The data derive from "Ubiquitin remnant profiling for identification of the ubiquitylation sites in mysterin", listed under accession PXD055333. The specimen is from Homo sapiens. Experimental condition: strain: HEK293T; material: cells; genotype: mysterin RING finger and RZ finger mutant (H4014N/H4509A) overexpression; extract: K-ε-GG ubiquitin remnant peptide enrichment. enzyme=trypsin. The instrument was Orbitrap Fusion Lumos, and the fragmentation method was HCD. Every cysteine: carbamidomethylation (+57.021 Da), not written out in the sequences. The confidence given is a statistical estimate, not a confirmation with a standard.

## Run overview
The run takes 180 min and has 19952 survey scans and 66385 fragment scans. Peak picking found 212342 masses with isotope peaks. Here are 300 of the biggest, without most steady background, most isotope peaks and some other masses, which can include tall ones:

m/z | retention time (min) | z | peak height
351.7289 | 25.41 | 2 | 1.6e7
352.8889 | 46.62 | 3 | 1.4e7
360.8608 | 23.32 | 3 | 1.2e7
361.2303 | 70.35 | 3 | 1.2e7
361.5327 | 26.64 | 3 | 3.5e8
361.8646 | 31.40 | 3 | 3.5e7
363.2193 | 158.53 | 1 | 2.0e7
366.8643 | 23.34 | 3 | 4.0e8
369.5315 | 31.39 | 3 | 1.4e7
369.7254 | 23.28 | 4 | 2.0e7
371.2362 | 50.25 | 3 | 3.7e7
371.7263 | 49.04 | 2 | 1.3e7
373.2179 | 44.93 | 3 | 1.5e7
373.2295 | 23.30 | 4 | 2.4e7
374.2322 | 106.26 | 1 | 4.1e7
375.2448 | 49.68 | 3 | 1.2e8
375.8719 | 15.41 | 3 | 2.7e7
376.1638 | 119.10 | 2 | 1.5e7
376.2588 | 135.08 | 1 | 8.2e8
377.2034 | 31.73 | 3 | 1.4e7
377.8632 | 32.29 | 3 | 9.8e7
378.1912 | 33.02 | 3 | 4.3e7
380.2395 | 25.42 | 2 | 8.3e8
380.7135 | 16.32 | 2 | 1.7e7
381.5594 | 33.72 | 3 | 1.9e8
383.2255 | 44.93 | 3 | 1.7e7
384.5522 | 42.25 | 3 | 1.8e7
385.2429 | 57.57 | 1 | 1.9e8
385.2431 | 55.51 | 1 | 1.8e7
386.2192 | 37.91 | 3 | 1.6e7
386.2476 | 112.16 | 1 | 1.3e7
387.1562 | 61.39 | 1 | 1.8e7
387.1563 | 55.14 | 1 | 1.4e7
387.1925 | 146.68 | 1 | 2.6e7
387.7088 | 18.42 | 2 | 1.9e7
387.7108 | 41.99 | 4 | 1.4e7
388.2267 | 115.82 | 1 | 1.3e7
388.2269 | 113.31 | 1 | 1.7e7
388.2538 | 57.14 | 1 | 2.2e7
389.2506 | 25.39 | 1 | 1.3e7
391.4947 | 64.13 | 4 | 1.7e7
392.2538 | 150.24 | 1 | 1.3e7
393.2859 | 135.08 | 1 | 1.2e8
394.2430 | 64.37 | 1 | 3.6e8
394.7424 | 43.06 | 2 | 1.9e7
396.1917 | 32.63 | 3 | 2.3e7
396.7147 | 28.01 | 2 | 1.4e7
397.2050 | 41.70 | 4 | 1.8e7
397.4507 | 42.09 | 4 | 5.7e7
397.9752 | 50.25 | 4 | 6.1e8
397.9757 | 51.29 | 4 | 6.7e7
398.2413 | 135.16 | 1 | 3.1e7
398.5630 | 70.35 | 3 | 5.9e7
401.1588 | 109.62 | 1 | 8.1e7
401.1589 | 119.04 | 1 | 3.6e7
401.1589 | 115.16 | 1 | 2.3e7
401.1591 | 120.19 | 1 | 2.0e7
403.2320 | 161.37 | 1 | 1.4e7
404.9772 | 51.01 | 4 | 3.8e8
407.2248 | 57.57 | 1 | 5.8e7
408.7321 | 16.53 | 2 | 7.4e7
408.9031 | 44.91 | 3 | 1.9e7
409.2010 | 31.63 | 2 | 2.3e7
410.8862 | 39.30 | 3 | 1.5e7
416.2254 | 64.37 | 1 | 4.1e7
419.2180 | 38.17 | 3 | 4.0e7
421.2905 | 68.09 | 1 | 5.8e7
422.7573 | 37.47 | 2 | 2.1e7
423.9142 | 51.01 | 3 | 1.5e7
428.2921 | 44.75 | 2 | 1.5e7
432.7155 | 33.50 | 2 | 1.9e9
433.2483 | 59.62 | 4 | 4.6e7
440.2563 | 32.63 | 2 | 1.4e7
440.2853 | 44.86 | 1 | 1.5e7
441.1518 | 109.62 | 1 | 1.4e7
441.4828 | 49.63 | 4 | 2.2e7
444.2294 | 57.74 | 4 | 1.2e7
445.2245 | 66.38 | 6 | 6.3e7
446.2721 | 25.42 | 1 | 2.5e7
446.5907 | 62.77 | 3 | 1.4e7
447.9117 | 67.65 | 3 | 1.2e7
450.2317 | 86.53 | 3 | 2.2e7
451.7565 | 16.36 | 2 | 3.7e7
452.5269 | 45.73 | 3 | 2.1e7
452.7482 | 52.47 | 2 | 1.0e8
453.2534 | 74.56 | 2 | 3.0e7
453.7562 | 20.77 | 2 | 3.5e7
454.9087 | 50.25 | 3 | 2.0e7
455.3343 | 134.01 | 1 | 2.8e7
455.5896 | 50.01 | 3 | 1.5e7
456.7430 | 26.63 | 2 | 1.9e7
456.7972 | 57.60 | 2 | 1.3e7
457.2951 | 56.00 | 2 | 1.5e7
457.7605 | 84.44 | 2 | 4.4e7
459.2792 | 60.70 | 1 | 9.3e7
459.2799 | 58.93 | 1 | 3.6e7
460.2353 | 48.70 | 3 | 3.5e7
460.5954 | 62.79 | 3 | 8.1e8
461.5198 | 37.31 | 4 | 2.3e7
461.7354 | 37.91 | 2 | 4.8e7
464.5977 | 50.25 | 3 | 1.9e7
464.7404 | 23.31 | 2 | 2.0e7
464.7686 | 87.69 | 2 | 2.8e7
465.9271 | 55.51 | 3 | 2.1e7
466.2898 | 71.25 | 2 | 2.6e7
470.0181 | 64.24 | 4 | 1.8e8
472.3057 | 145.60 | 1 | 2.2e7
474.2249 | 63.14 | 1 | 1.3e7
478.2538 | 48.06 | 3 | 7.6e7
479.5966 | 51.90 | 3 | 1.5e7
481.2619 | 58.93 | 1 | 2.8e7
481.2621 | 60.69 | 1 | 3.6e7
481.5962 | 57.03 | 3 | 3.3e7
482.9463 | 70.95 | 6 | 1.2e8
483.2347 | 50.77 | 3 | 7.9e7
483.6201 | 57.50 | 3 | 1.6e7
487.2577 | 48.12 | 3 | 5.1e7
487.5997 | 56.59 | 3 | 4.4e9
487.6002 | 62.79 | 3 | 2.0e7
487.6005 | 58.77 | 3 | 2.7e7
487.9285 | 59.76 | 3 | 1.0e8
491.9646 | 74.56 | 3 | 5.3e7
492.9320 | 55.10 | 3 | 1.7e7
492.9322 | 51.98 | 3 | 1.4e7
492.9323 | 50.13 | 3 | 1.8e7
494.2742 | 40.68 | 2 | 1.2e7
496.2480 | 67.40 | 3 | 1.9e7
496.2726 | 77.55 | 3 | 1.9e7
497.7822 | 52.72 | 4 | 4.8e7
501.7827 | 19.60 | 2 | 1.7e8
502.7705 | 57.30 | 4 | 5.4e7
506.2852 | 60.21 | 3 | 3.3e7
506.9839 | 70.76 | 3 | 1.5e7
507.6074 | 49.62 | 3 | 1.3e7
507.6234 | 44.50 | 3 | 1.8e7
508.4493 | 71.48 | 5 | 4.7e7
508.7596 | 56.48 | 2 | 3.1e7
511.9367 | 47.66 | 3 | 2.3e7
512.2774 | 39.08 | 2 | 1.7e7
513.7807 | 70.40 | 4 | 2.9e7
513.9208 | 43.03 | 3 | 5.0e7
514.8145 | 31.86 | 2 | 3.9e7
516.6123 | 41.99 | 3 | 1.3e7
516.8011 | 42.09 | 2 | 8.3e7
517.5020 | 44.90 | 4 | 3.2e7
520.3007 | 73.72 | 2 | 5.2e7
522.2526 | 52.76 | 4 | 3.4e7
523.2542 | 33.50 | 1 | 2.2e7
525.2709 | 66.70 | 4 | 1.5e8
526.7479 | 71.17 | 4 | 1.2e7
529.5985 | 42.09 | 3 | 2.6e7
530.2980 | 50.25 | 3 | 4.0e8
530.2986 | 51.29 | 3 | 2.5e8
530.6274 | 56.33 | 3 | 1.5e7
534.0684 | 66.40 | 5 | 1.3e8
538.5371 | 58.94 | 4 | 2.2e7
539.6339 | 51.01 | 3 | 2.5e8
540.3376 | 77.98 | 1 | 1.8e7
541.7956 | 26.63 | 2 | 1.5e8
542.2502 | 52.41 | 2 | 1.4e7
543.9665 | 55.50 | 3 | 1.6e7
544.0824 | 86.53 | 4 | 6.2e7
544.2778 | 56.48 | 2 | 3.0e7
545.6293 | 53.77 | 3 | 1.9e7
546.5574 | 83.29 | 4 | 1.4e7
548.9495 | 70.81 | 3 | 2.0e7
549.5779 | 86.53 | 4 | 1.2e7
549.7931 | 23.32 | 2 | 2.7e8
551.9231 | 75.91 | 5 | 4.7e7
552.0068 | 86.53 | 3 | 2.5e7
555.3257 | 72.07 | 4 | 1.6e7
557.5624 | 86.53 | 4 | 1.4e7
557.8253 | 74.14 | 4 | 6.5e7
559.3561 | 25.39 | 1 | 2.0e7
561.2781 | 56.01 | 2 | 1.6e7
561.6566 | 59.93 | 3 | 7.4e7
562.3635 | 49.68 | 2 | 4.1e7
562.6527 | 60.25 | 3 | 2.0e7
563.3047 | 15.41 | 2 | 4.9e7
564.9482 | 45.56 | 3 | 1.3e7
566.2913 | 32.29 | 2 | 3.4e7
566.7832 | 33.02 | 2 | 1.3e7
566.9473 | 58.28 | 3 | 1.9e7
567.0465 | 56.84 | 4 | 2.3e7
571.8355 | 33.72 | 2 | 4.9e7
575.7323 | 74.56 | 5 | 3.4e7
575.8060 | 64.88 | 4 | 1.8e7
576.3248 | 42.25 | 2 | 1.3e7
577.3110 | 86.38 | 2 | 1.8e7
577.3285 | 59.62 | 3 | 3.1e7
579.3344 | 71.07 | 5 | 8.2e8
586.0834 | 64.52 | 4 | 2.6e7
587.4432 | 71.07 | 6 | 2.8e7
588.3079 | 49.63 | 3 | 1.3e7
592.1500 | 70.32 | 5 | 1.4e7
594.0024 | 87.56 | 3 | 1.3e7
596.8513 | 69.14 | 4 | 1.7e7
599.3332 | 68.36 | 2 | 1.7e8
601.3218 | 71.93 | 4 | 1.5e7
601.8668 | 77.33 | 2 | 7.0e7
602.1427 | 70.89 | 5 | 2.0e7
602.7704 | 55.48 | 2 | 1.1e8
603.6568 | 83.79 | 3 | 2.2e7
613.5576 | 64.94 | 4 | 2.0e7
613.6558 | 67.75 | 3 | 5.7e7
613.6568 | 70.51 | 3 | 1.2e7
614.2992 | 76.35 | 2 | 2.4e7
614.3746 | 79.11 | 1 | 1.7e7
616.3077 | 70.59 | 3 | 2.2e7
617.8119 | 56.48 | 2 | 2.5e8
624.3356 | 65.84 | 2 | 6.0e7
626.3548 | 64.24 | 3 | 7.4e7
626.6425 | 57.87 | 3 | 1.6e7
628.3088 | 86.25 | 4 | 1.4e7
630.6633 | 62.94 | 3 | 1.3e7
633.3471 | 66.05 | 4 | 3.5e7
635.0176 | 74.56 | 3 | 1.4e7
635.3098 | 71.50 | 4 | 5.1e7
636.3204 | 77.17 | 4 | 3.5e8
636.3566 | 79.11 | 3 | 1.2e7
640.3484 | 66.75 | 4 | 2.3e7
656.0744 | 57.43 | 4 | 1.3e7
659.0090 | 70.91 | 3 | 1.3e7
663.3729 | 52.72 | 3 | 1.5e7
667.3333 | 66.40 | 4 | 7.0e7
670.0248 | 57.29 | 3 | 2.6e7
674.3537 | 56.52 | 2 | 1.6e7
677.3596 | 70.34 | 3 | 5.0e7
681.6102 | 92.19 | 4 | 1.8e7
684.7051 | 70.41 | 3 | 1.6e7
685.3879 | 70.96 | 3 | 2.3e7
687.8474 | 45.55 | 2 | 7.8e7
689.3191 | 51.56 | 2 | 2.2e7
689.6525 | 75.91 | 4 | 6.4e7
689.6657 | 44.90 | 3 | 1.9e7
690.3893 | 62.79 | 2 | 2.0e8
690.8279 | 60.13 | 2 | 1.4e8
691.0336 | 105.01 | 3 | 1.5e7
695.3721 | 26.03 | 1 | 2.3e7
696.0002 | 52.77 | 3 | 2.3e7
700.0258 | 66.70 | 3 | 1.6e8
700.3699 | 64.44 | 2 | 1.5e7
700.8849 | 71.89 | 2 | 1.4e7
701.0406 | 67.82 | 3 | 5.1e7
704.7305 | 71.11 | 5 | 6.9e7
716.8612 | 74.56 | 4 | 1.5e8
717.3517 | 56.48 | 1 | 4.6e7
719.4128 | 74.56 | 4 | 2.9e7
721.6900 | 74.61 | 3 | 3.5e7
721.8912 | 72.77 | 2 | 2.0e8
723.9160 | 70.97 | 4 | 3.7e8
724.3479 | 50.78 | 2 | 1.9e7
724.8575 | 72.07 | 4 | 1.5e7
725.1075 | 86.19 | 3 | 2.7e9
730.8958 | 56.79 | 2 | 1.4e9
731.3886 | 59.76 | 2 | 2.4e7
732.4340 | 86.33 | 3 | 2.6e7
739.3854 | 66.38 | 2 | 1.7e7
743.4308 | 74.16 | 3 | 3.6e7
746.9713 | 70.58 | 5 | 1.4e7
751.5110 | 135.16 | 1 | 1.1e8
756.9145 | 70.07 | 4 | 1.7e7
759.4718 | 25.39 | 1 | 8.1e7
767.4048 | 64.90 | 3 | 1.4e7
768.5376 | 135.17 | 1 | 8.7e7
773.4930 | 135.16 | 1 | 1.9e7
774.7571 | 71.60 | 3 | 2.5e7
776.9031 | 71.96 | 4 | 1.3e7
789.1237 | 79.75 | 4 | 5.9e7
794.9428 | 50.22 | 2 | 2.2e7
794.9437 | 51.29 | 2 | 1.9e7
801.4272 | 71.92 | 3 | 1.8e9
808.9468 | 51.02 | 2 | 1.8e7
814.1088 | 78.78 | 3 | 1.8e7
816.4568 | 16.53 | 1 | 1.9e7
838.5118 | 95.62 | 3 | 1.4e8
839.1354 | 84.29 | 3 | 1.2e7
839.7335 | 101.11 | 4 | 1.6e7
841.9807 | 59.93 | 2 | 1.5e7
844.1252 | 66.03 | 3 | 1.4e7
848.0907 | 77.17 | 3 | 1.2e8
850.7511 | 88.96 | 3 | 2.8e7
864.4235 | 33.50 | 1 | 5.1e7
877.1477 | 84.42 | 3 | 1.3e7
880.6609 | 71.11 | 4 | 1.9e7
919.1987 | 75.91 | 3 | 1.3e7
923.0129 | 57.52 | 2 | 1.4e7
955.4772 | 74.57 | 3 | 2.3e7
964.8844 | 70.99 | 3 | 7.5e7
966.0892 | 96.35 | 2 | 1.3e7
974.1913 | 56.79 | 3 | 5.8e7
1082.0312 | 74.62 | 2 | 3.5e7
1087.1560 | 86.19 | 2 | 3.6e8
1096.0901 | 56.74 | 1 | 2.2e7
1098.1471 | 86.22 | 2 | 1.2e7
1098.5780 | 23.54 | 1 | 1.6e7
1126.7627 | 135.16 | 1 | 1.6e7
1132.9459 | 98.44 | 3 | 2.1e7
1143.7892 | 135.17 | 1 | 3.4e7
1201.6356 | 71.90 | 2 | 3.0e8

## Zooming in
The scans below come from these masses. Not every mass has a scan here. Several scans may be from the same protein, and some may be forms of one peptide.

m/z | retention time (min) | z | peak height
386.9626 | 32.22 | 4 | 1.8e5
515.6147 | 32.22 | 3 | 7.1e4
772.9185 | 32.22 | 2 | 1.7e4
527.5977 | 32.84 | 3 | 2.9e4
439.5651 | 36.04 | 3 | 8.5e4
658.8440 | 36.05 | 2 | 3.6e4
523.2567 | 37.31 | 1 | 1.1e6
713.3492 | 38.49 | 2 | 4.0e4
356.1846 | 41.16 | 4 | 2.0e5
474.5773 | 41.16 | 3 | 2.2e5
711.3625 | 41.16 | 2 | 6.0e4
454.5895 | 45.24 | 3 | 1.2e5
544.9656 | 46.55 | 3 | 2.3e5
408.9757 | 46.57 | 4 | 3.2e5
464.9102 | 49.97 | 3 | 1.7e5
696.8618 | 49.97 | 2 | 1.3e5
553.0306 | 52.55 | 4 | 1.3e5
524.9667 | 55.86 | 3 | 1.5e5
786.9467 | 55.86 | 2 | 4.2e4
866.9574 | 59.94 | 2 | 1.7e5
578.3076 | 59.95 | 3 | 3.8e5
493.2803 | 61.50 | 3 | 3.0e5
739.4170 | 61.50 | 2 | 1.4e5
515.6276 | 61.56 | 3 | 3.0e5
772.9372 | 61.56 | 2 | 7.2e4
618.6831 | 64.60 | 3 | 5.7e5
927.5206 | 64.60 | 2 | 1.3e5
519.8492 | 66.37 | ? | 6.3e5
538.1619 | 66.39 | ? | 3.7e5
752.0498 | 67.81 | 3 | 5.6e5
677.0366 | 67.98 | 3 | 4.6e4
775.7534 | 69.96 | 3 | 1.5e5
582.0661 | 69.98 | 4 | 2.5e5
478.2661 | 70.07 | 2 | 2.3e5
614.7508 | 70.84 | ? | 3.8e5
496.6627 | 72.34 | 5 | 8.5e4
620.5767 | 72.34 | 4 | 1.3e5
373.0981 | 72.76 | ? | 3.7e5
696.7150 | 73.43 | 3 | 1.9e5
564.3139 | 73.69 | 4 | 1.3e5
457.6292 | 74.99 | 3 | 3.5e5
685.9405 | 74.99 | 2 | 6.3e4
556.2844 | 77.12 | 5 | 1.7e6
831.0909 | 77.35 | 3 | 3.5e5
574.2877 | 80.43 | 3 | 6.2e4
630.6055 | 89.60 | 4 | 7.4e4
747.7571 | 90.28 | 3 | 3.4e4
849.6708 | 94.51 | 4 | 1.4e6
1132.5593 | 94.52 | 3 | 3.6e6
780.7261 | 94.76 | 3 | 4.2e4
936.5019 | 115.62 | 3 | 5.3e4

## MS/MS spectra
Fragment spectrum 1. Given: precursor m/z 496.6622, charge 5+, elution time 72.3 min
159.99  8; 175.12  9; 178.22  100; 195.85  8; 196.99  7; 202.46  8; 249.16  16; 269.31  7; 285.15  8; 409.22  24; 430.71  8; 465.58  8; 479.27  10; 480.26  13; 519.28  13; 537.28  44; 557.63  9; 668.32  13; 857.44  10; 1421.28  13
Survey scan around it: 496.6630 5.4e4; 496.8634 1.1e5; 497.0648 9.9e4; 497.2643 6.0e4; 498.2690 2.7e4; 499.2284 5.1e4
Candidates:
- IYNYYKKFSYKTIVMGASFR (0.90)
From: Transaldolase (TALDO1, P37837)
Ions assigned: y1 175.12, y3 409.22, y4 480.26, y5 537.28, y6 668.32, a2 249.16

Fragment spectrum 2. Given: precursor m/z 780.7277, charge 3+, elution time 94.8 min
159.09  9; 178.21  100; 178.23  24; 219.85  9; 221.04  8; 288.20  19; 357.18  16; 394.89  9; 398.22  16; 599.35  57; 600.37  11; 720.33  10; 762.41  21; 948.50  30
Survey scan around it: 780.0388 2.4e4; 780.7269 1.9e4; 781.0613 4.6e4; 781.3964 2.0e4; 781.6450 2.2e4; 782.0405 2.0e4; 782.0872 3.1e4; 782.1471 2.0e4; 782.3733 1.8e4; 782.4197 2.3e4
Candidates:
- LDQLK[GG]QEFEFWYPVDLR (0.90)
From: Leucine--tRNA ligase, cytoplasmic (LARS1, Q9P2J5)
Ions assigned: y2 288.20, y5 599.35, y6 762.41, y7 948.50, b3 357.18, imm(W) 159.09

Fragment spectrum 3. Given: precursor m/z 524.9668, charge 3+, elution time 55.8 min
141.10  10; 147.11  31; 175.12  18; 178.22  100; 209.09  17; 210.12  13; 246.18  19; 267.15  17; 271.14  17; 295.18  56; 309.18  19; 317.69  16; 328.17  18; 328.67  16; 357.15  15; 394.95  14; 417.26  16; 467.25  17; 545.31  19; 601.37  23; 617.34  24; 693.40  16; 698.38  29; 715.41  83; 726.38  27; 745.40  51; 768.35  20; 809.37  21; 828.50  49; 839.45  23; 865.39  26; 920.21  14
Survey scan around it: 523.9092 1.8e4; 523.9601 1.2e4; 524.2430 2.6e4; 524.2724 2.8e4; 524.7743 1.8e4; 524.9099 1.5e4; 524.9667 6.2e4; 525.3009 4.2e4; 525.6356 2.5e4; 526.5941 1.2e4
Candidates:
- IK[GG]NFQINNQIVK (0.99)
From: Palmitoyltransferase ZDHHC9 (ZDHHC9, Q9Y397)
Ions assigned: y1 147.11, y2 246.18, y5 601.37, y6 715.41, y7 828.50, b4 617.34, b4 2+ 309.18, b5 745.40, y6-NH3 698.38

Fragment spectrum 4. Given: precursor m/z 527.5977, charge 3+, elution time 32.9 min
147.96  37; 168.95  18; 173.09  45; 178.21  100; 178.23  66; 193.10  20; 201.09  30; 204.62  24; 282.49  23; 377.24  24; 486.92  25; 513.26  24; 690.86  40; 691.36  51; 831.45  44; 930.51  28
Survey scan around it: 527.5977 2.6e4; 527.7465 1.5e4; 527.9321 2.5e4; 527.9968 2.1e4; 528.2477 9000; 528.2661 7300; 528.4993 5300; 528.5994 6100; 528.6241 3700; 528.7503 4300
Candidates:
- AEANQHVVDEK[GG]AR (0.60)
- something unlisted (0.40)
From: Regulator of G-protein signaling 19 (RGS19, P49795), if the peptide is right
Ions assigned: y7 930.51, y11 2+ 690.86, b2 201.09, a2 173.09

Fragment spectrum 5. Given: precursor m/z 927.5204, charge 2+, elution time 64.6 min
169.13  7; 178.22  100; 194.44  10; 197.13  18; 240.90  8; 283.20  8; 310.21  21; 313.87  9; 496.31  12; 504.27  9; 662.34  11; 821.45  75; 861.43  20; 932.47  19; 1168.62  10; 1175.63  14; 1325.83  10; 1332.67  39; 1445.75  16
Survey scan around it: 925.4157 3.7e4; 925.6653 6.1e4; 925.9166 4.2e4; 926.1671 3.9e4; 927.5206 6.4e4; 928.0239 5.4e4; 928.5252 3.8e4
Candidates:
- LVPVLSAK[GG]AAQASDLEK (0.99)
From: Transaldolase (TALDO1, P37837)
Ions assigned: y4 504.27, y6 662.34, y8 861.43, y9 932.47, y12 1332.67, y13 1445.75, y15 2+ 821.45, b3 310.21, int. VP-CO 169.13, int. VP 197.13

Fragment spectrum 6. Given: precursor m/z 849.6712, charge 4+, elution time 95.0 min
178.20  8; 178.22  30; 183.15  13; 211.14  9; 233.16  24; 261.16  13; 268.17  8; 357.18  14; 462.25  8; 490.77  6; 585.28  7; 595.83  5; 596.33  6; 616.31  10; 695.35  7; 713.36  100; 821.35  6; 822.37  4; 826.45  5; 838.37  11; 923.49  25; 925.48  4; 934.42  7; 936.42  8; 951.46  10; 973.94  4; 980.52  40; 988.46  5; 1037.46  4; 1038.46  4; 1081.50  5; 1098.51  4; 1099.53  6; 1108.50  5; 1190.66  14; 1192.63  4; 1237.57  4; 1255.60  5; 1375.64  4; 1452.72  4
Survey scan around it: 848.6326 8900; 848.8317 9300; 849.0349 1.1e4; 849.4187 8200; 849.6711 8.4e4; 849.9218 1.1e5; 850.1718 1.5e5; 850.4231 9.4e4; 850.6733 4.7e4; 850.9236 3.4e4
Candidates:
- FIYGNQDLFATSQSK[GG]EFDPLGPLPPGWEK (0.90)
From: E3 ubiquitin-protein ligase Itchy homolog (ITCH, Q96J02)
Ions assigned: y5 616.31, y6 713.36, y6 2+ 357.18, y7 826.45, y8 923.49, y8 2+ 462.25, y9 980.52, y9 2+ 490.77, y11 1190.66, y11 2+ 595.83, b2 261.16, b7 838.37, b8 951.46, y6-H2O 695.35, b7-NH3 821.35, b8-NH3 934.42, b9-NH3 1081.50, a2 233.16, int. PL-CO 183.15, int. PL 211.14, int. PLG 268.17, y11 2+ isotope 596.33

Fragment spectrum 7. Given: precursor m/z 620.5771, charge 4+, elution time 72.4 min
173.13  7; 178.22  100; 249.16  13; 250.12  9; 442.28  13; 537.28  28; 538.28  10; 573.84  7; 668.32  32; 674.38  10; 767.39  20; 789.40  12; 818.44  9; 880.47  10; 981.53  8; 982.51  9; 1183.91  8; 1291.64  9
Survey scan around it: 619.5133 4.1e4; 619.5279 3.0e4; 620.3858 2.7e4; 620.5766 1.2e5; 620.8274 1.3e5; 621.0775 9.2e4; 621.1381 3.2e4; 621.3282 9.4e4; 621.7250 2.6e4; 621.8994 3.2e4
Candidates:
- IYNYYKKFSYKTIVMGASFR (0.90)
From: Transaldolase (TALDO1, P37837)
Ions assigned: y5 537.28, y6 668.32, y7 767.39, y8 880.47, y9 981.53, y19 3+ 789.40, a2 249.16

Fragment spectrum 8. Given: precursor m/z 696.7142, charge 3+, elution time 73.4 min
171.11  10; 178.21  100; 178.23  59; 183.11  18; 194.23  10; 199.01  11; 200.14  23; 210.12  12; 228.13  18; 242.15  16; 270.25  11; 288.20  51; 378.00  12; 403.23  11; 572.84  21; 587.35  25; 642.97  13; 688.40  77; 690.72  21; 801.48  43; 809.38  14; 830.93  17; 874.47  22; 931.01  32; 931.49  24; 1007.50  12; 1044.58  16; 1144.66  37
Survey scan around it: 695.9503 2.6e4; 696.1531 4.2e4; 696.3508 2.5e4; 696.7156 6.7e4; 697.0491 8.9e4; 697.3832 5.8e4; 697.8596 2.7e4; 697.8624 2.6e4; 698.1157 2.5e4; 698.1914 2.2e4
Candidates:
- QVLSGSGESVTK[GG]LTLADLR (0.99)
From: Transcription termination factor 2 (TTF2, Q9UNY4)
Ions assigned: y2 288.20, y3 403.23, y5 587.35, y6 688.40, y7 801.48, y9 1144.66, y9 2+ 572.84, y15 2+ 830.93, y16 2+ 874.47, y17 2+ 931.01, b2 228.13, b2-H2O 210.12, a2 200.14, precursor-H2O 3+ 690.72

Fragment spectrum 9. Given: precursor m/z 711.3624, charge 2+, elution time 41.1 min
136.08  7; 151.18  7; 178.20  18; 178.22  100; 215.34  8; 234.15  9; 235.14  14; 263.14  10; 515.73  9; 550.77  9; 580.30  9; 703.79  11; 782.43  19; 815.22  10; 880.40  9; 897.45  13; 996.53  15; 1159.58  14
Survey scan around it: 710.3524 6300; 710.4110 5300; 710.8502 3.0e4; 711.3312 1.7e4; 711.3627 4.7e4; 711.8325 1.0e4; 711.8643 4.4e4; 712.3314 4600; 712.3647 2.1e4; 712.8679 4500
Candidates:
- VYYVDHVEK[GG]R (0.90)
From: E3 ubiquitin-protein ligase Itchy homolog (ITCH, Q96J02)
Ions assigned: y5 782.43, y6 897.45, y7 996.53, y8 1159.58, y8 2+ 580.30, b2 263.14, a2 235.14, imm(Y) 136.08

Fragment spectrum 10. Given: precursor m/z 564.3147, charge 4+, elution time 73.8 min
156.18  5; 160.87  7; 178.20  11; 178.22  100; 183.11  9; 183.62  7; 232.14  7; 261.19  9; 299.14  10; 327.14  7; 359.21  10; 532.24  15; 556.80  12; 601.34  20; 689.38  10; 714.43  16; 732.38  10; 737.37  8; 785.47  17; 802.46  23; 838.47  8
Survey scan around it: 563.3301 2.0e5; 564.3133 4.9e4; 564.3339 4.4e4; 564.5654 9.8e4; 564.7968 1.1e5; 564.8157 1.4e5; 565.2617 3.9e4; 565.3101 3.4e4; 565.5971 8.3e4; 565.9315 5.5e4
Candidates:
- QVYYHVLGLGEPLALK[GG]SPR (0.60)
- something unlisted (0.40)
From: Nurim (NRM, Q8IXM6), if the peptide is right
Ions assigned: y3 359.21, y4 601.34, y5 714.43, y6 785.47, b10-H2O 2+ 556.80

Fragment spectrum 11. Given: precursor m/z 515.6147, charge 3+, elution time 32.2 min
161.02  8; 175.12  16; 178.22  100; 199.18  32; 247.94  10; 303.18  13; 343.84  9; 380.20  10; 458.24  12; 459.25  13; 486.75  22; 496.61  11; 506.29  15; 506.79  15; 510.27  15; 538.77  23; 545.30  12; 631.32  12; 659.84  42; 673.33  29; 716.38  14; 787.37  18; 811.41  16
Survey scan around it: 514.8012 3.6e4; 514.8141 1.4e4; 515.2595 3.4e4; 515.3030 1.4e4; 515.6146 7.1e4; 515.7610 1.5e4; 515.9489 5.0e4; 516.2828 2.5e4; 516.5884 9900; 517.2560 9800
Candidates:
- LIK[GG]HQHELEQR (0.99)
From: Coiled-coil domain-containing protein 186 (CCDC186, Q7Z3E2)
Ions assigned: y1 175.12, y2 303.18, y4 545.30, y6 811.41, y8 2+ 538.77, y9 2+ 659.84, y10 2+ 716.38, a2 199.18

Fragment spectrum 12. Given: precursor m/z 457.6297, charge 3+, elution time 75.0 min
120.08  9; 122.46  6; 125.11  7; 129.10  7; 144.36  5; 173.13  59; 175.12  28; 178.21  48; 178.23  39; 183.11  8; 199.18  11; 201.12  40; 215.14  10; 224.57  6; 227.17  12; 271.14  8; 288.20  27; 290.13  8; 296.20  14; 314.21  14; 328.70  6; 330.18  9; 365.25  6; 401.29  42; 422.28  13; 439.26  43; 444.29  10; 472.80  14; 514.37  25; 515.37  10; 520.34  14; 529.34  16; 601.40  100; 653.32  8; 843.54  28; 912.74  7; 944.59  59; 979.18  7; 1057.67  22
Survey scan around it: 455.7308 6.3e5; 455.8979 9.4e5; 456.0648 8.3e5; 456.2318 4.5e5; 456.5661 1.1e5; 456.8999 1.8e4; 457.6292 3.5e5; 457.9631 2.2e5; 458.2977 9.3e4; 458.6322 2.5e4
Candidates:
- LSILTK[GG]SLLLR (0.99)
From: Transcription termination factor 2 (TTF2, Q9UNY4)
Ions assigned: y1 175.12, y2 288.20, y3 401.29, y4 514.37, y5 601.40, y6 843.54, y6 2+ 422.28, y7 944.59, y7 2+ 472.80, y8 1057.67, y8 2+ 529.34, b2 201.12, b3 314.21, y8-H2O 2+ 520.34, b2-H2O 183.11, b3-H2O 296.20, a2 173.13, int. IL-CO 199.18, int. LT 215.14, int. IL 227.17, int. K[GG]S 330.18

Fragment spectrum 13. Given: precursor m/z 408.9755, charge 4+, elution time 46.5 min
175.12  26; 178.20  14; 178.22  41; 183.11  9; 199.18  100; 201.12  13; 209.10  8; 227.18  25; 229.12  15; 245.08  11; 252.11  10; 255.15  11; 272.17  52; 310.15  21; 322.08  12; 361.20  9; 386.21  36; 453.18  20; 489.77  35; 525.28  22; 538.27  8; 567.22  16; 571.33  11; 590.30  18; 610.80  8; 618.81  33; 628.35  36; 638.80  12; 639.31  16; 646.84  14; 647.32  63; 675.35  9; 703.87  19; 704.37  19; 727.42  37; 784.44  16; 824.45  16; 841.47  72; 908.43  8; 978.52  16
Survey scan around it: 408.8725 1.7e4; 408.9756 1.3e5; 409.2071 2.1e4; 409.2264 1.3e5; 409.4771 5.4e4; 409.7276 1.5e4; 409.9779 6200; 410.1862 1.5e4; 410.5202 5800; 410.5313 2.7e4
Candidates:
- IILDEAHNVK[GG]NPR (0.99)
From: Transcription termination factor 2 (TTF2, Q9UNY4)
Ions assigned: y1 175.12, y2 272.17, y3 386.21, y4 628.35, y5 727.42, y6 841.47, y7 978.52, y7 2+ 489.77, y8 2+ 525.28, y10 2+ 647.32, y11 2+ 703.87, b2 227.18, y2-NH3 255.15, y6-NH3 824.45, y10-NH3 2+ 638.80, a2 199.18, int. LD-CO 201.12, int. AH 209.10, int. LD 229.12, int. DE 245.08, int. HN 252.11, int. DEAH 453.18, y11 2+ isotope 704.37

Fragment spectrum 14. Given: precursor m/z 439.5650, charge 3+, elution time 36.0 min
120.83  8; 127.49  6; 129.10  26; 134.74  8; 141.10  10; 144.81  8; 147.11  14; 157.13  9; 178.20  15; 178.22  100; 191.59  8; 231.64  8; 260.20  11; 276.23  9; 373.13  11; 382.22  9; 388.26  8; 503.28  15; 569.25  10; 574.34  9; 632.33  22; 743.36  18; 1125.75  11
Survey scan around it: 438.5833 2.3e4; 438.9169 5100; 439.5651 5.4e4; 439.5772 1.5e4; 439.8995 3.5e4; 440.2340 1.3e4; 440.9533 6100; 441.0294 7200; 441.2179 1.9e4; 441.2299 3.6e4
Candidates:
- K[GG]LGGSQEDQIK (0.99)
From: Transaldolase (TALDO1, P37837)
Ions assigned: y1 147.11, y2 260.20, y3 388.26, y4 503.28, y5 632.33, y1-H2O 129.10, y6-NH3 743.36, int. QED 373.13

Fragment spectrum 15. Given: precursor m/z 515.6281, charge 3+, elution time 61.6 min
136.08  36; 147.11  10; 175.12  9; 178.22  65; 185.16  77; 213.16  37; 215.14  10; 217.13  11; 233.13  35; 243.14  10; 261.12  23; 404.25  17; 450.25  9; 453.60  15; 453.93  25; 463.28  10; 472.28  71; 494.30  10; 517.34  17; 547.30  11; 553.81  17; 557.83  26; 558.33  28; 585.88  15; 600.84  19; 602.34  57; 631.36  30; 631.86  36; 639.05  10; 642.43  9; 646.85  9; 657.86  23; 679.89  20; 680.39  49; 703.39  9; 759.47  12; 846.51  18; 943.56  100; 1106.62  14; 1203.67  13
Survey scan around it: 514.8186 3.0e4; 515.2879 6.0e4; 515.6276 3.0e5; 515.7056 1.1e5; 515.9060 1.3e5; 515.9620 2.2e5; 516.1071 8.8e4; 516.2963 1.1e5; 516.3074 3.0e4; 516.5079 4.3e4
Candidates:
- VLEPYPSK[GG]LSGLK (0.99)
From: Leucine--tRNA ligase, cytoplasmic (LARS1, Q9P2J5)
Ions assigned: y1 147.11, y4 404.25, y5 517.34, y6 759.47, y7 846.51, y8 943.56, y8 2+ 472.28, y9 1106.62, y9 2+ 553.81, y10 1203.67, y10 2+ 602.34, b2 213.16, y8-H2O 2+ 463.28, y11-H2O 2+ 657.86, a2 185.16, int. LE-CO 215.14, int. PY-CO 233.13, int. LE 243.14, int. PY 261.12, imm(Y) 136.08

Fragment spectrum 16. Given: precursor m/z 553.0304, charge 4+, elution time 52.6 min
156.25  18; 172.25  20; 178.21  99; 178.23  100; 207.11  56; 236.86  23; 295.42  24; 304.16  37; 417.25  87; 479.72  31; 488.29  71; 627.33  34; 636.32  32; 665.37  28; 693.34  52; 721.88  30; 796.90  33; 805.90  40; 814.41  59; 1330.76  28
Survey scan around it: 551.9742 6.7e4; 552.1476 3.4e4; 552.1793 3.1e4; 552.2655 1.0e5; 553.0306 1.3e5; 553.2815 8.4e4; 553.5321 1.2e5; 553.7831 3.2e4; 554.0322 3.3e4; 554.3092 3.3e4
Candidates:
- FSAYIK[GG]NSRPEANEALER (0.90)
From: Chloride intracellular channel protein 4 (CLIC4, Q9Y696)
Ions assigned: y2 304.16, y3 417.25, y4 488.29, y11 2+ 636.32, y12 2+ 693.34, y13 2+ 814.41, b13 2+ 796.90, y13-NH3 2+ 805.90, a2 207.11

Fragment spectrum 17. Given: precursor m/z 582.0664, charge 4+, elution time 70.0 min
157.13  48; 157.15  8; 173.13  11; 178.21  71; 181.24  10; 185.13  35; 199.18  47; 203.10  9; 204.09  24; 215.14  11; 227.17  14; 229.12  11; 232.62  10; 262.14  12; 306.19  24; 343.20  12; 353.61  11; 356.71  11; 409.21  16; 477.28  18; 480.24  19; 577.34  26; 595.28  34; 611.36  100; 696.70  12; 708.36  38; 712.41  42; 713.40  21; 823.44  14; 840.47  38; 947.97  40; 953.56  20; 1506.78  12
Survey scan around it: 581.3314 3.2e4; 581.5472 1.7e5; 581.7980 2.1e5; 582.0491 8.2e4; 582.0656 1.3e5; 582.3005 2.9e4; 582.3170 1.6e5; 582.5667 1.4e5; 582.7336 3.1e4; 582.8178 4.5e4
Candidates:
- ALETSK[GG]ADLESLLQTPGGKPR (0.90)
From: Condensin-2 complex subunit G2 (NCAPG2, Q86XI2)
Ions assigned: y6 611.36, y6 2+ 306.19, y7 712.41, y7 2+ 356.71, y8 840.47, y9 953.56, y9 2+ 477.28, y11 2+ 577.34, b2 185.13, y8-NH3 823.44, a2 157.13, int. LL-CO 199.18, int. LL 227.17, int. DL 229.12, int. LQT 343.20

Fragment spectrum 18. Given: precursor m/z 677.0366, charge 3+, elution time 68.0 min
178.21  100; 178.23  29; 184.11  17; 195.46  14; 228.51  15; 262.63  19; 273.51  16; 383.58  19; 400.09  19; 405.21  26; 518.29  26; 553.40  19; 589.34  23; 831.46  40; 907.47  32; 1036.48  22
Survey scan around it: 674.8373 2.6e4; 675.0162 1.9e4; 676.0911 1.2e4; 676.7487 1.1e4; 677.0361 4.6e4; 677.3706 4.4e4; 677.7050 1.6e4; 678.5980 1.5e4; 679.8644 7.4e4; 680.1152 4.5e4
Candidates:
- SKPVTEGTGDIIK[GG]ALTER (0.90)
From: GRIP and coiled-coil domain-containing protein 2 (GCC2, Q8IWJ2)
Ions assigned: y3 405.21, y4 518.29, y5 589.34, y6 831.46, y16 2+ 907.47

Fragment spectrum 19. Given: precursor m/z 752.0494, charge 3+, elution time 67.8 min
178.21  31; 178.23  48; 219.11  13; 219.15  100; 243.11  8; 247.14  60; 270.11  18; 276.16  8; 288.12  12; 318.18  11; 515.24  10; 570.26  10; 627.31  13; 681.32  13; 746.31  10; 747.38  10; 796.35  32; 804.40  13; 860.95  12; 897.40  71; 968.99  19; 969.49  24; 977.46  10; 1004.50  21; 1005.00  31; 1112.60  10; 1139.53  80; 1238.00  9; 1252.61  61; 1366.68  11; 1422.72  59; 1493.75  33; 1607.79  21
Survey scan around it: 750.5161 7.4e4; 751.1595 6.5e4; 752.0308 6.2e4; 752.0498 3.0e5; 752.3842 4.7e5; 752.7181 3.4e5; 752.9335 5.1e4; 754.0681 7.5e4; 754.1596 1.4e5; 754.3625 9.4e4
Candidates:
- VFASELNAGIIK[GG]TDQNYEK (0.99)
From: Leucine--tRNA ligase, cytoplasmic (LARS1, Q9P2J5)
Ions assigned: y2 276.16, y5 681.32, y6 796.35, y7 897.40, y8 1139.53, y8 2+ 570.26, y9 1252.61, y11 1422.72, y12 1493.75, y12 2+ 747.38, y13 1607.79, y13 2+ 804.40, y14 2+ 860.95, y16 2+ 968.99, y17 2+ 1004.50, b2 247.14, b3 318.18, a2 219.15, int. FA 219.11, int. QN 243.11, int. ASE-H2O 270.11, int. ASE 288.12, y16 2+ isotope 969.49, y17 2+ isotope 1005.00

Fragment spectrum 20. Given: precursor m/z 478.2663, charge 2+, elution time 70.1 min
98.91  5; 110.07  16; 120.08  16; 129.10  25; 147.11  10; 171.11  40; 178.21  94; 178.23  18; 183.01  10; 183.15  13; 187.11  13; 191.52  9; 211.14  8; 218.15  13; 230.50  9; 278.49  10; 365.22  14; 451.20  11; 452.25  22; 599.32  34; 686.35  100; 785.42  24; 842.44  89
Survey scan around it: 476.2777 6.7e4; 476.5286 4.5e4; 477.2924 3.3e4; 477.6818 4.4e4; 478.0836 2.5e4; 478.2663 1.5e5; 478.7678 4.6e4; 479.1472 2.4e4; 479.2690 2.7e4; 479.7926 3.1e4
Candidates:
- LGVSFSFAK (0.99)
From: G patch domain-containing protein 8 (GPATCH8, Q9UKJ3)
Ions assigned: y1 147.11, y2 218.15, y3 365.22, y4 452.25, y5 599.32, y6 686.35, y7 785.42, y8 842.44, b2 171.11, y1-H2O 129.10, int. VS 187.11, imm(F) 120.08

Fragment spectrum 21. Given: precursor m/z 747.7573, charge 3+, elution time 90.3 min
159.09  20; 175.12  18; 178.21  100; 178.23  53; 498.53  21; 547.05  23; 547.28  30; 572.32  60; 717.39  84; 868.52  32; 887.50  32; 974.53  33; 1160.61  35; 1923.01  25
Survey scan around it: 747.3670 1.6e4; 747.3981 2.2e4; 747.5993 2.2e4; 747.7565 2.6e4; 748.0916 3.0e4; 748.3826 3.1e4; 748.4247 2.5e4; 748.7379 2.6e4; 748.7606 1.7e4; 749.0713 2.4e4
Candidates:
- SVK[GG]GLVAVITGGASGLGLATAER (0.90)
From: 3-hydroxyacyl-CoA dehydrogenase type-2 (HSD17B10, Q99714)
Ions assigned: y1 175.12, y5 547.28, y7 717.39, y9 887.50, y10 974.53, b8 868.52

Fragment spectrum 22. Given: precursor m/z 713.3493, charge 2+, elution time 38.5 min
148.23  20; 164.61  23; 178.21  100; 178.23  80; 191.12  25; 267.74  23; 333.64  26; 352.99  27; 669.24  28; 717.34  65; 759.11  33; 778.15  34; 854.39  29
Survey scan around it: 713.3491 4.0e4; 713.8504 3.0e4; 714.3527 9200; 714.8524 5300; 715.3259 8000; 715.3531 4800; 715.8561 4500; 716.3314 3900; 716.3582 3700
Candidates:
- DLK[GG]THPEVCGR (0.60)
- something unlisted (0.40)
From: TRAF-type zinc finger domain-containing protein 1 (TRAFD1, O14545), if the peptide is right
Ions assigned: y6 717.34, y7 854.39

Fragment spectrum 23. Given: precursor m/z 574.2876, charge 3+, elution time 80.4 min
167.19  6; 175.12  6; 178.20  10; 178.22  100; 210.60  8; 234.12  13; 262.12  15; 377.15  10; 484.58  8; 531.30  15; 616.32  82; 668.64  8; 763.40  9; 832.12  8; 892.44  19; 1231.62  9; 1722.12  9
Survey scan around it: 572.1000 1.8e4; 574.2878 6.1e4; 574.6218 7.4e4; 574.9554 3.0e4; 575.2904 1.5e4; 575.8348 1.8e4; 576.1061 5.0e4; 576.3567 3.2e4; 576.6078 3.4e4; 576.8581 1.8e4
Candidates:
- NFDIPK[GG]EMTGIWR (0.99)
From: Chloride intracellular channel protein 4 (CLIC4, Q9Y696)
Ions assigned: y1 175.12, y4 531.30, y6 763.40, y7 892.44, y9 1231.62, y9 2+ 616.32, b2 262.12, b3 377.15, a2 234.12

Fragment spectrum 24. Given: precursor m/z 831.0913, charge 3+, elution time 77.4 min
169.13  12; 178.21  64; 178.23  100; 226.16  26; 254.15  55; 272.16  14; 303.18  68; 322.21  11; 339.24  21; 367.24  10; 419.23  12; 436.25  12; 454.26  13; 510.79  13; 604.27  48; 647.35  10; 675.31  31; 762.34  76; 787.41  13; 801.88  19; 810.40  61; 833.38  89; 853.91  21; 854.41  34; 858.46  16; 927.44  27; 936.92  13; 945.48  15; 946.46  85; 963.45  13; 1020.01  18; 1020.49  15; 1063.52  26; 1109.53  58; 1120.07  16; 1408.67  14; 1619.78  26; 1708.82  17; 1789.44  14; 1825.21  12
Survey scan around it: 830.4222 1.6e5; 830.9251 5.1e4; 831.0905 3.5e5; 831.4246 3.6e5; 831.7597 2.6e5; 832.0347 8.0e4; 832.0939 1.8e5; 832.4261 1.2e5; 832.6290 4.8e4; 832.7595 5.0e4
Candidates:
- GPVLSLAFSPNGK[GG]YLASAGEDQR (0.99)
From: TAF5-like RNA polymerase II p300/CBP-associated factor-associated factor 65 kDa subunit 5L (TAF5L, O75529)
Ions assigned: y2 303.18, y5 604.27, y6 675.31, y7 762.34, y8 833.38, y9 946.46, y10 1109.53, y12 1408.67, y14 1619.78, y14 2+ 810.40, y15 2+ 853.91, y16 2+ 927.44, b3 254.15, b4 367.24, b5 454.26, y14-NH3 2+ 801.88, b5-H2O 436.25, a3 226.16, a4 339.24, int. SLA 272.16, int. SLAF 419.23, int. PNGK[GG]YL 787.41, y15 2+ isotope 854.41

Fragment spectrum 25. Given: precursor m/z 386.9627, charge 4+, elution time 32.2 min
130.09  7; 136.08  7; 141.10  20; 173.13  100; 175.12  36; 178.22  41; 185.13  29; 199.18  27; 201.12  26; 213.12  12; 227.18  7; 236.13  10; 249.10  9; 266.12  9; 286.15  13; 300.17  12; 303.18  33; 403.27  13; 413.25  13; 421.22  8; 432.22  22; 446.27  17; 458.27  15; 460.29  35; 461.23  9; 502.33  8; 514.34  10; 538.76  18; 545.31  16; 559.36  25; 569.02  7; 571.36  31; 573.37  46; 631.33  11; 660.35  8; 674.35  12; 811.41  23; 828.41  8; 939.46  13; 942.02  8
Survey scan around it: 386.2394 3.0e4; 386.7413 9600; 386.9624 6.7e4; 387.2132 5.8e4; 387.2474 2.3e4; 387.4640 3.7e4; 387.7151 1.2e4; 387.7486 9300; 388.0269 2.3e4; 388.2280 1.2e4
Same neutral mass as scan 11, at another charge and at about the same time. The peaks in common include scan 11's y1, y2, y4, y6 and y8 2+.
Candidates:
- LIK[GG]HQHELEQR (0.99)
From: Coiled-coil domain-containing protein 186 (CCDC186, Q7Z3E2)
Ions assigned: y1 175.12, y2 303.18, y3 432.22, y4 545.31, y5 674.35, y6 811.41, y7 939.46, y8 2+ 538.76, b2 227.18, y2-NH3 286.15, y7-H2O 2+ 461.23, a2 199.18

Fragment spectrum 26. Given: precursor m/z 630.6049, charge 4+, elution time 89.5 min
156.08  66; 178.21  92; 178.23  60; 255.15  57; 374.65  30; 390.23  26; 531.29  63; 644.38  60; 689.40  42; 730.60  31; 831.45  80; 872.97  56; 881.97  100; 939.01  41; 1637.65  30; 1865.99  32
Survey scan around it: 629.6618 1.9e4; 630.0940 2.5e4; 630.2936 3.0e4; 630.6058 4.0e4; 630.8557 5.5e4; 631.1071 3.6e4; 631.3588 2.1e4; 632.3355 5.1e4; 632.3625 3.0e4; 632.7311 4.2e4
Candidates:
- KIHLTENGIRVDIGDTIIYLVH (0.90)
From: Leucine--tRNA ligase, cytoplasmic (LARS1, Q9P2J5)
Ions assigned: y1 156.08, y2 255.15, y4 531.29, y5 644.38, b15 2+ 831.45, b16 2+ 881.97, b16-H2O 2+ 872.97

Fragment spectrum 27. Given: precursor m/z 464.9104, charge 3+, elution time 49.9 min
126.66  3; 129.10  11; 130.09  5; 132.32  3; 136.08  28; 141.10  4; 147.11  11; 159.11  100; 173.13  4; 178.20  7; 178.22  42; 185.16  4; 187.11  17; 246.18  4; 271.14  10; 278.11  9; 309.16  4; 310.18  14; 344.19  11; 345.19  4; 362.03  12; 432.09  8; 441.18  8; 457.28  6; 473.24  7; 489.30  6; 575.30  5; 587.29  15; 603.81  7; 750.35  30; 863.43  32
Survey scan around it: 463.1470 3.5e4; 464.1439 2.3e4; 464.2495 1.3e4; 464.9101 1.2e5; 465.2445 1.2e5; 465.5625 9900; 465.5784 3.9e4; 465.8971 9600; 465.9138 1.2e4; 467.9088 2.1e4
Candidates:
- SVTK[GG]IYNYYK (0.99)
From: Transaldolase (TALDO1, P37837)
Ions assigned: y1 147.11, y2 310.18, y3 473.24, y4 587.29, y5 750.35, y6 863.43, y8 2+ 603.81, b2 187.11, y1-H2O 129.10, y1-NH3 130.09, a2 159.11, int. YN 278.11, int. TK[GG] 344.19, int. YNY 441.18, int. TK[GG]I 457.28, imm(Y) 136.08

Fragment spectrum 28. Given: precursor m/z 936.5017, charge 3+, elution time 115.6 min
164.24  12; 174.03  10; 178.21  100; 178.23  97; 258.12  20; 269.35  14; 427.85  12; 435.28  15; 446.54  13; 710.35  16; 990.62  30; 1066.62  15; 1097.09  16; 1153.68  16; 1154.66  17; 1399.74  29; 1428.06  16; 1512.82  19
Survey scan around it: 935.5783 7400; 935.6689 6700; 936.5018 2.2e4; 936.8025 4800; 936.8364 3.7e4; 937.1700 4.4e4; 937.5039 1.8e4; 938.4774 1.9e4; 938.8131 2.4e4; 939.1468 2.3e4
Candidates:
- WAVTGTPIQNNLLDMYSLLK[GG]FLR (0.90)
From: Transcription termination factor 2 (TTF2, Q9UNY4)
Ions assigned: y3 435.28, y7 990.62, y8 1153.68, y10 1399.74, y11 1512.82, b2 258.12

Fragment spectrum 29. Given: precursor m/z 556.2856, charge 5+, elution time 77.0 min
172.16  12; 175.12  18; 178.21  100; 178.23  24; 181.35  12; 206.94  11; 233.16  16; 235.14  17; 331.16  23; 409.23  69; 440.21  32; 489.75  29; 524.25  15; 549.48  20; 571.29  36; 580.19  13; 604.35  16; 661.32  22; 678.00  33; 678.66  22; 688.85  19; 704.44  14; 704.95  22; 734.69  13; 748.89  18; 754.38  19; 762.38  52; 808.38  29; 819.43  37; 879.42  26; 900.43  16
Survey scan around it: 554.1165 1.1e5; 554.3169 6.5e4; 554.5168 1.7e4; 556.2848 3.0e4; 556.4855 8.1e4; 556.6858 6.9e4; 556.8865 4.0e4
Candidates:
- KFLQTQDDRPFFLYVAFHDPHR (0.99)
From: N-sulphoglucosamine sulphohydrolase (SGSH, P51688)
Ions assigned: y1 175.12, y3 409.23, y4 524.25, y5 661.32, y5 2+ 331.16, y6 808.38, y7 879.42, y7 2+ 440.21, y8 2+ 489.75, y9 2+ 571.29, y16 3+ 678.00, y18 3+ 754.38, b11 2+ 688.85, b12 2+ 762.38

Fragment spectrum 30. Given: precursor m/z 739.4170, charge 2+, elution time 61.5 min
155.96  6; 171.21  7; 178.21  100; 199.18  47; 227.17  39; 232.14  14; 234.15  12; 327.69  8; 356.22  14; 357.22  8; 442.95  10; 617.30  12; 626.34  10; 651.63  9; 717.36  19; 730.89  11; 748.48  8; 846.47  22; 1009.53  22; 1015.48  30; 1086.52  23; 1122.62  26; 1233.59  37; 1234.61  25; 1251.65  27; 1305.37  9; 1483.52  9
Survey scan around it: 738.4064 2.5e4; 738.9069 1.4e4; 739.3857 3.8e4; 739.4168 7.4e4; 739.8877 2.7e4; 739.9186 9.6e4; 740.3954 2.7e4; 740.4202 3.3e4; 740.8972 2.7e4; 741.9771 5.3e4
Candidates:
- LIELYK[GG]EAGISK (0.90)
From: Transaldolase (TALDO1, P37837)
Ions assigned: y2 234.15, y7 846.47, y8 1009.53, y9 1122.62, y10 1251.65, y10 2+ 626.34, b2 227.17, b3 356.22, a2 199.18, precursor-NH3 2+ 730.89

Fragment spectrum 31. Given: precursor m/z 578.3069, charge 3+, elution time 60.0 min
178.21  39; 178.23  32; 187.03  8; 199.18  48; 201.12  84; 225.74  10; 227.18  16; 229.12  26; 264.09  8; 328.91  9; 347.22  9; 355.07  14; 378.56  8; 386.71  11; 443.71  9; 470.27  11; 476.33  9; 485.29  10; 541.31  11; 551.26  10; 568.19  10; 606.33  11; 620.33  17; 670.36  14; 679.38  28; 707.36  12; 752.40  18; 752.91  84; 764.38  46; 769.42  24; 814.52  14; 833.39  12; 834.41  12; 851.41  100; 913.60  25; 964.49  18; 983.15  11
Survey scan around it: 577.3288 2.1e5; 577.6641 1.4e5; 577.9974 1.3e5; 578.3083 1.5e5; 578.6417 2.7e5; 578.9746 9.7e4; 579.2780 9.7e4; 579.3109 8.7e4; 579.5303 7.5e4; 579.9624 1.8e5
Candidates:
- DLAK[GG]QVLSGSGESVTK (0.99)
From: Transcription termination factor 2 (TTF2, Q9UNY4)
Ions assigned: y3 347.22, y6 620.33, y7 707.36, y8 764.38, y9 851.41, y10 964.49, y14 2+ 752.91, b2 229.12, b5 670.36, b6 769.42, y9-H2O 833.39, b6-NH3 752.40, a2 201.12, int. K[GG]QV 470.27, int. AK[GG]QV 541.31

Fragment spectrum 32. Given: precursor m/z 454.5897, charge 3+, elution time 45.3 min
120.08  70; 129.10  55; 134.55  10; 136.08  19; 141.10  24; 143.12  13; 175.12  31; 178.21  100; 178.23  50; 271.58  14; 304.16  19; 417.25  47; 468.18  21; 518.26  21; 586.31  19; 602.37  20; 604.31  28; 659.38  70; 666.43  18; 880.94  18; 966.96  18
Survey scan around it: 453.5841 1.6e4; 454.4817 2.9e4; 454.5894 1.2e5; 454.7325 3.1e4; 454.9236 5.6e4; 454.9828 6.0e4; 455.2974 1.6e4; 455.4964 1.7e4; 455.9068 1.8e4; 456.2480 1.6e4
Candidates:
- KFAADAVK[GG]LER (0.99)
From: Transaldolase (TALDO1, P37837)
Ions assigned: y1 175.12, y2 304.16, y3 417.25, y4 659.38, b6 604.31, b6-H2O 586.31, imm(F) 120.08

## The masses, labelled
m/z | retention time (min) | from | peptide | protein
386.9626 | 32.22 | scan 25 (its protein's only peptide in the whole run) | LIK[GG]HQHELEQR | CCDC186 (rests on one peptide)
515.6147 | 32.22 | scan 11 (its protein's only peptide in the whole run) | LIK[GG]HQHELEQR | CCDC186 (rests on one peptide)
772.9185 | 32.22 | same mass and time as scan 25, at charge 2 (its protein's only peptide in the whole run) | LIK[GG]HQHELEQR | CCDC186 (rests on one peptide)
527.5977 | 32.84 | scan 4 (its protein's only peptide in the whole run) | AEANQHVVDEK[GG]AR (uncertain) | RGS19, if the peptide is right (rests on one peptide)
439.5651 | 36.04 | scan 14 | K[GG]LGGSQEDQIK | TALDO1
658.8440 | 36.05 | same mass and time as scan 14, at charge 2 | K[GG]LGGSQEDQIK | TALDO1
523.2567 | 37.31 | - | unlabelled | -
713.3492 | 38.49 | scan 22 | DLK[GG]THPEVCGR (uncertain) | TRAFD1, if the peptide is right
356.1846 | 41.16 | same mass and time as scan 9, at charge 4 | VYYVDHVEK[GG]R | ITCH
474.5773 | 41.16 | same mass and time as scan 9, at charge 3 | VYYVDHVEK[GG]R | ITCH
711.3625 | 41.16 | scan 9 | VYYVDHVEK[GG]R | ITCH
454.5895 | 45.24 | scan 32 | KFAADAVK[GG]LER | TALDO1
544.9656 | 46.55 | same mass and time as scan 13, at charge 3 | IILDEAHNVK[GG]NPR | TTF2
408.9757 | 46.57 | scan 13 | IILDEAHNVK[GG]NPR | TTF2
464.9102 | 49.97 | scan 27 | SVTK[GG]IYNYYK | TALDO1
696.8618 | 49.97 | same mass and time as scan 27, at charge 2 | SVTK[GG]IYNYYK | TALDO1
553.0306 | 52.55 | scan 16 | FSAYIK[GG]NSRPEANEALER | CLIC4
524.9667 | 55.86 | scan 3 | IK[GG]NFQINNQIVK | ZDHHC9
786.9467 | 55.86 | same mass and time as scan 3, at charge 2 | IK[GG]NFQINNQIVK | ZDHHC9
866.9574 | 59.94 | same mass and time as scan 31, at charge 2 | DLAK[GG]QVLSGSGESVTK | TTF2
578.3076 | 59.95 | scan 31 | DLAK[GG]QVLSGSGESVTK | TTF2
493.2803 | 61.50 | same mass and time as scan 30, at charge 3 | LIELYK[GG]EAGISK | TALDO1
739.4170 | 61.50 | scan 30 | LIELYK[GG]EAGISK | TALDO1
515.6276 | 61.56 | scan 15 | VLEPYPSK[GG]LSGLK | LARS1
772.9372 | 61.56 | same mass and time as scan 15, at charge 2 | VLEPYPSK[GG]LSGLK | LARS1
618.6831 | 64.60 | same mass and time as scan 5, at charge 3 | LVPVLSAK[GG]AAQASDLEK | TALDO1
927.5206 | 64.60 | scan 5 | LVPVLSAK[GG]AAQASDLEK | TALDO1
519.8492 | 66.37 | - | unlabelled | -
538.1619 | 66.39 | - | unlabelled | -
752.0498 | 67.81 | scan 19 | VFASELNAGIIK[GG]TDQNYEK | LARS1
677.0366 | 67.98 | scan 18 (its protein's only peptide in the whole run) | SKPVTEGTGDIIK[GG]ALTER | GCC2 (rests on one peptide)
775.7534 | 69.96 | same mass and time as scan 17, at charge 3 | ALETSK[GG]ADLESLLQTPGGKPR | NCAPG2
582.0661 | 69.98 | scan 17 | ALETSK[GG]ADLESLLQTPGGKPR | NCAPG2
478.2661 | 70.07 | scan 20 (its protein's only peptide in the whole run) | LGVSFSFAK | GPATCH8 (rests on one peptide)
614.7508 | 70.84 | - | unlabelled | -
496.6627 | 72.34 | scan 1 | IYNYYKKFSYKTIVMGASFR | TALDO1
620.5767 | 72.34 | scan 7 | IYNYYKKFSYKTIVMGASFR | TALDO1
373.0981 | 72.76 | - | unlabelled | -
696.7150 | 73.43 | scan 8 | QVLSGSGESVTK[GG]LTLADLR | TTF2
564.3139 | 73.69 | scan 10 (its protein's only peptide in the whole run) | QVYYHVLGLGEPLALK[GG]SPR (uncertain) | NRM, if the peptide is right (rests on one peptide)
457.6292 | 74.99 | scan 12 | LSILTK[GG]SLLLR | TTF2
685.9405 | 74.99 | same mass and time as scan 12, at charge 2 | LSILTK[GG]SLLLR | TTF2
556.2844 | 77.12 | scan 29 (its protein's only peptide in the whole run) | KFLQTQDDRPFFLYVAFHDPHR | SGSH (rests on one peptide)
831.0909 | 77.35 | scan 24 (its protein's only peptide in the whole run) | GPVLSLAFSPNGK[GG]YLASAGEDQR | TAF5L (rests on one peptide)
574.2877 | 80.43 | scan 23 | NFDIPK[GG]EMTGIWR | CLIC4
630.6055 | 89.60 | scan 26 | KIHLTENGIRVDIGDTIIYLVH | LARS1
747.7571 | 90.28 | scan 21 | SVK[GG]GLVAVITGGASGLGLATAER | HSD17B10
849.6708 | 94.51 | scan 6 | FIYGNQDLFATSQSK[GG]EFDPLGPLPPGWEK | ITCH
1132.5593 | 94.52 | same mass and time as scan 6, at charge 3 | FIYGNQDLFATSQSK[GG]EFDPLGPLPPGWEK | ITCH
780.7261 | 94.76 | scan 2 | LDQLK[GG]QEFEFWYPVDLR | LARS1
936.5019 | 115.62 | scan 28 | WAVTGTPIQNNLLDMYSLLK[GG]FLR | TTF2

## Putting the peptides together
- Scans 1, 5, 7, 14, 27, 30 and 32: 6 peptides of Transaldolase (TALDO1, P37837). These scans cover residues 71-81, 125-136, 216-239, 270-286 and 314-324 of its 337 residues.
- Scans 2, 15, 19 and 26: 4 peptides of Leucine--tRNA ligase, cytoplasmic (LARS1, Q9P2J5). These scans cover residues 271-283, 655-671, 796-814 and 1155-1176 of its 1176 residues.
- Scans 6 and 9: 2 peptides of E3 ubiquitin-protein ligase Itchy homolog (ITCH, Q96J02). These scans cover residues 342-351 and 418-446 of its 903 residues.
- Scans 8, 12, 13, 28 and 31: 5 peptides of Transcription termination factor 2 (TTF2, Q9UNY4). These scans cover residues 734-746, 762-784, 809-819 and 1135-1157 of its 1162 residues.
- Scans 16 and 23: 2 peptides of Chloride intracellular channel protein 4 (CLIC4, Q9Y696). These scans cover residues 125-142 and 207-219 of its 253 residues.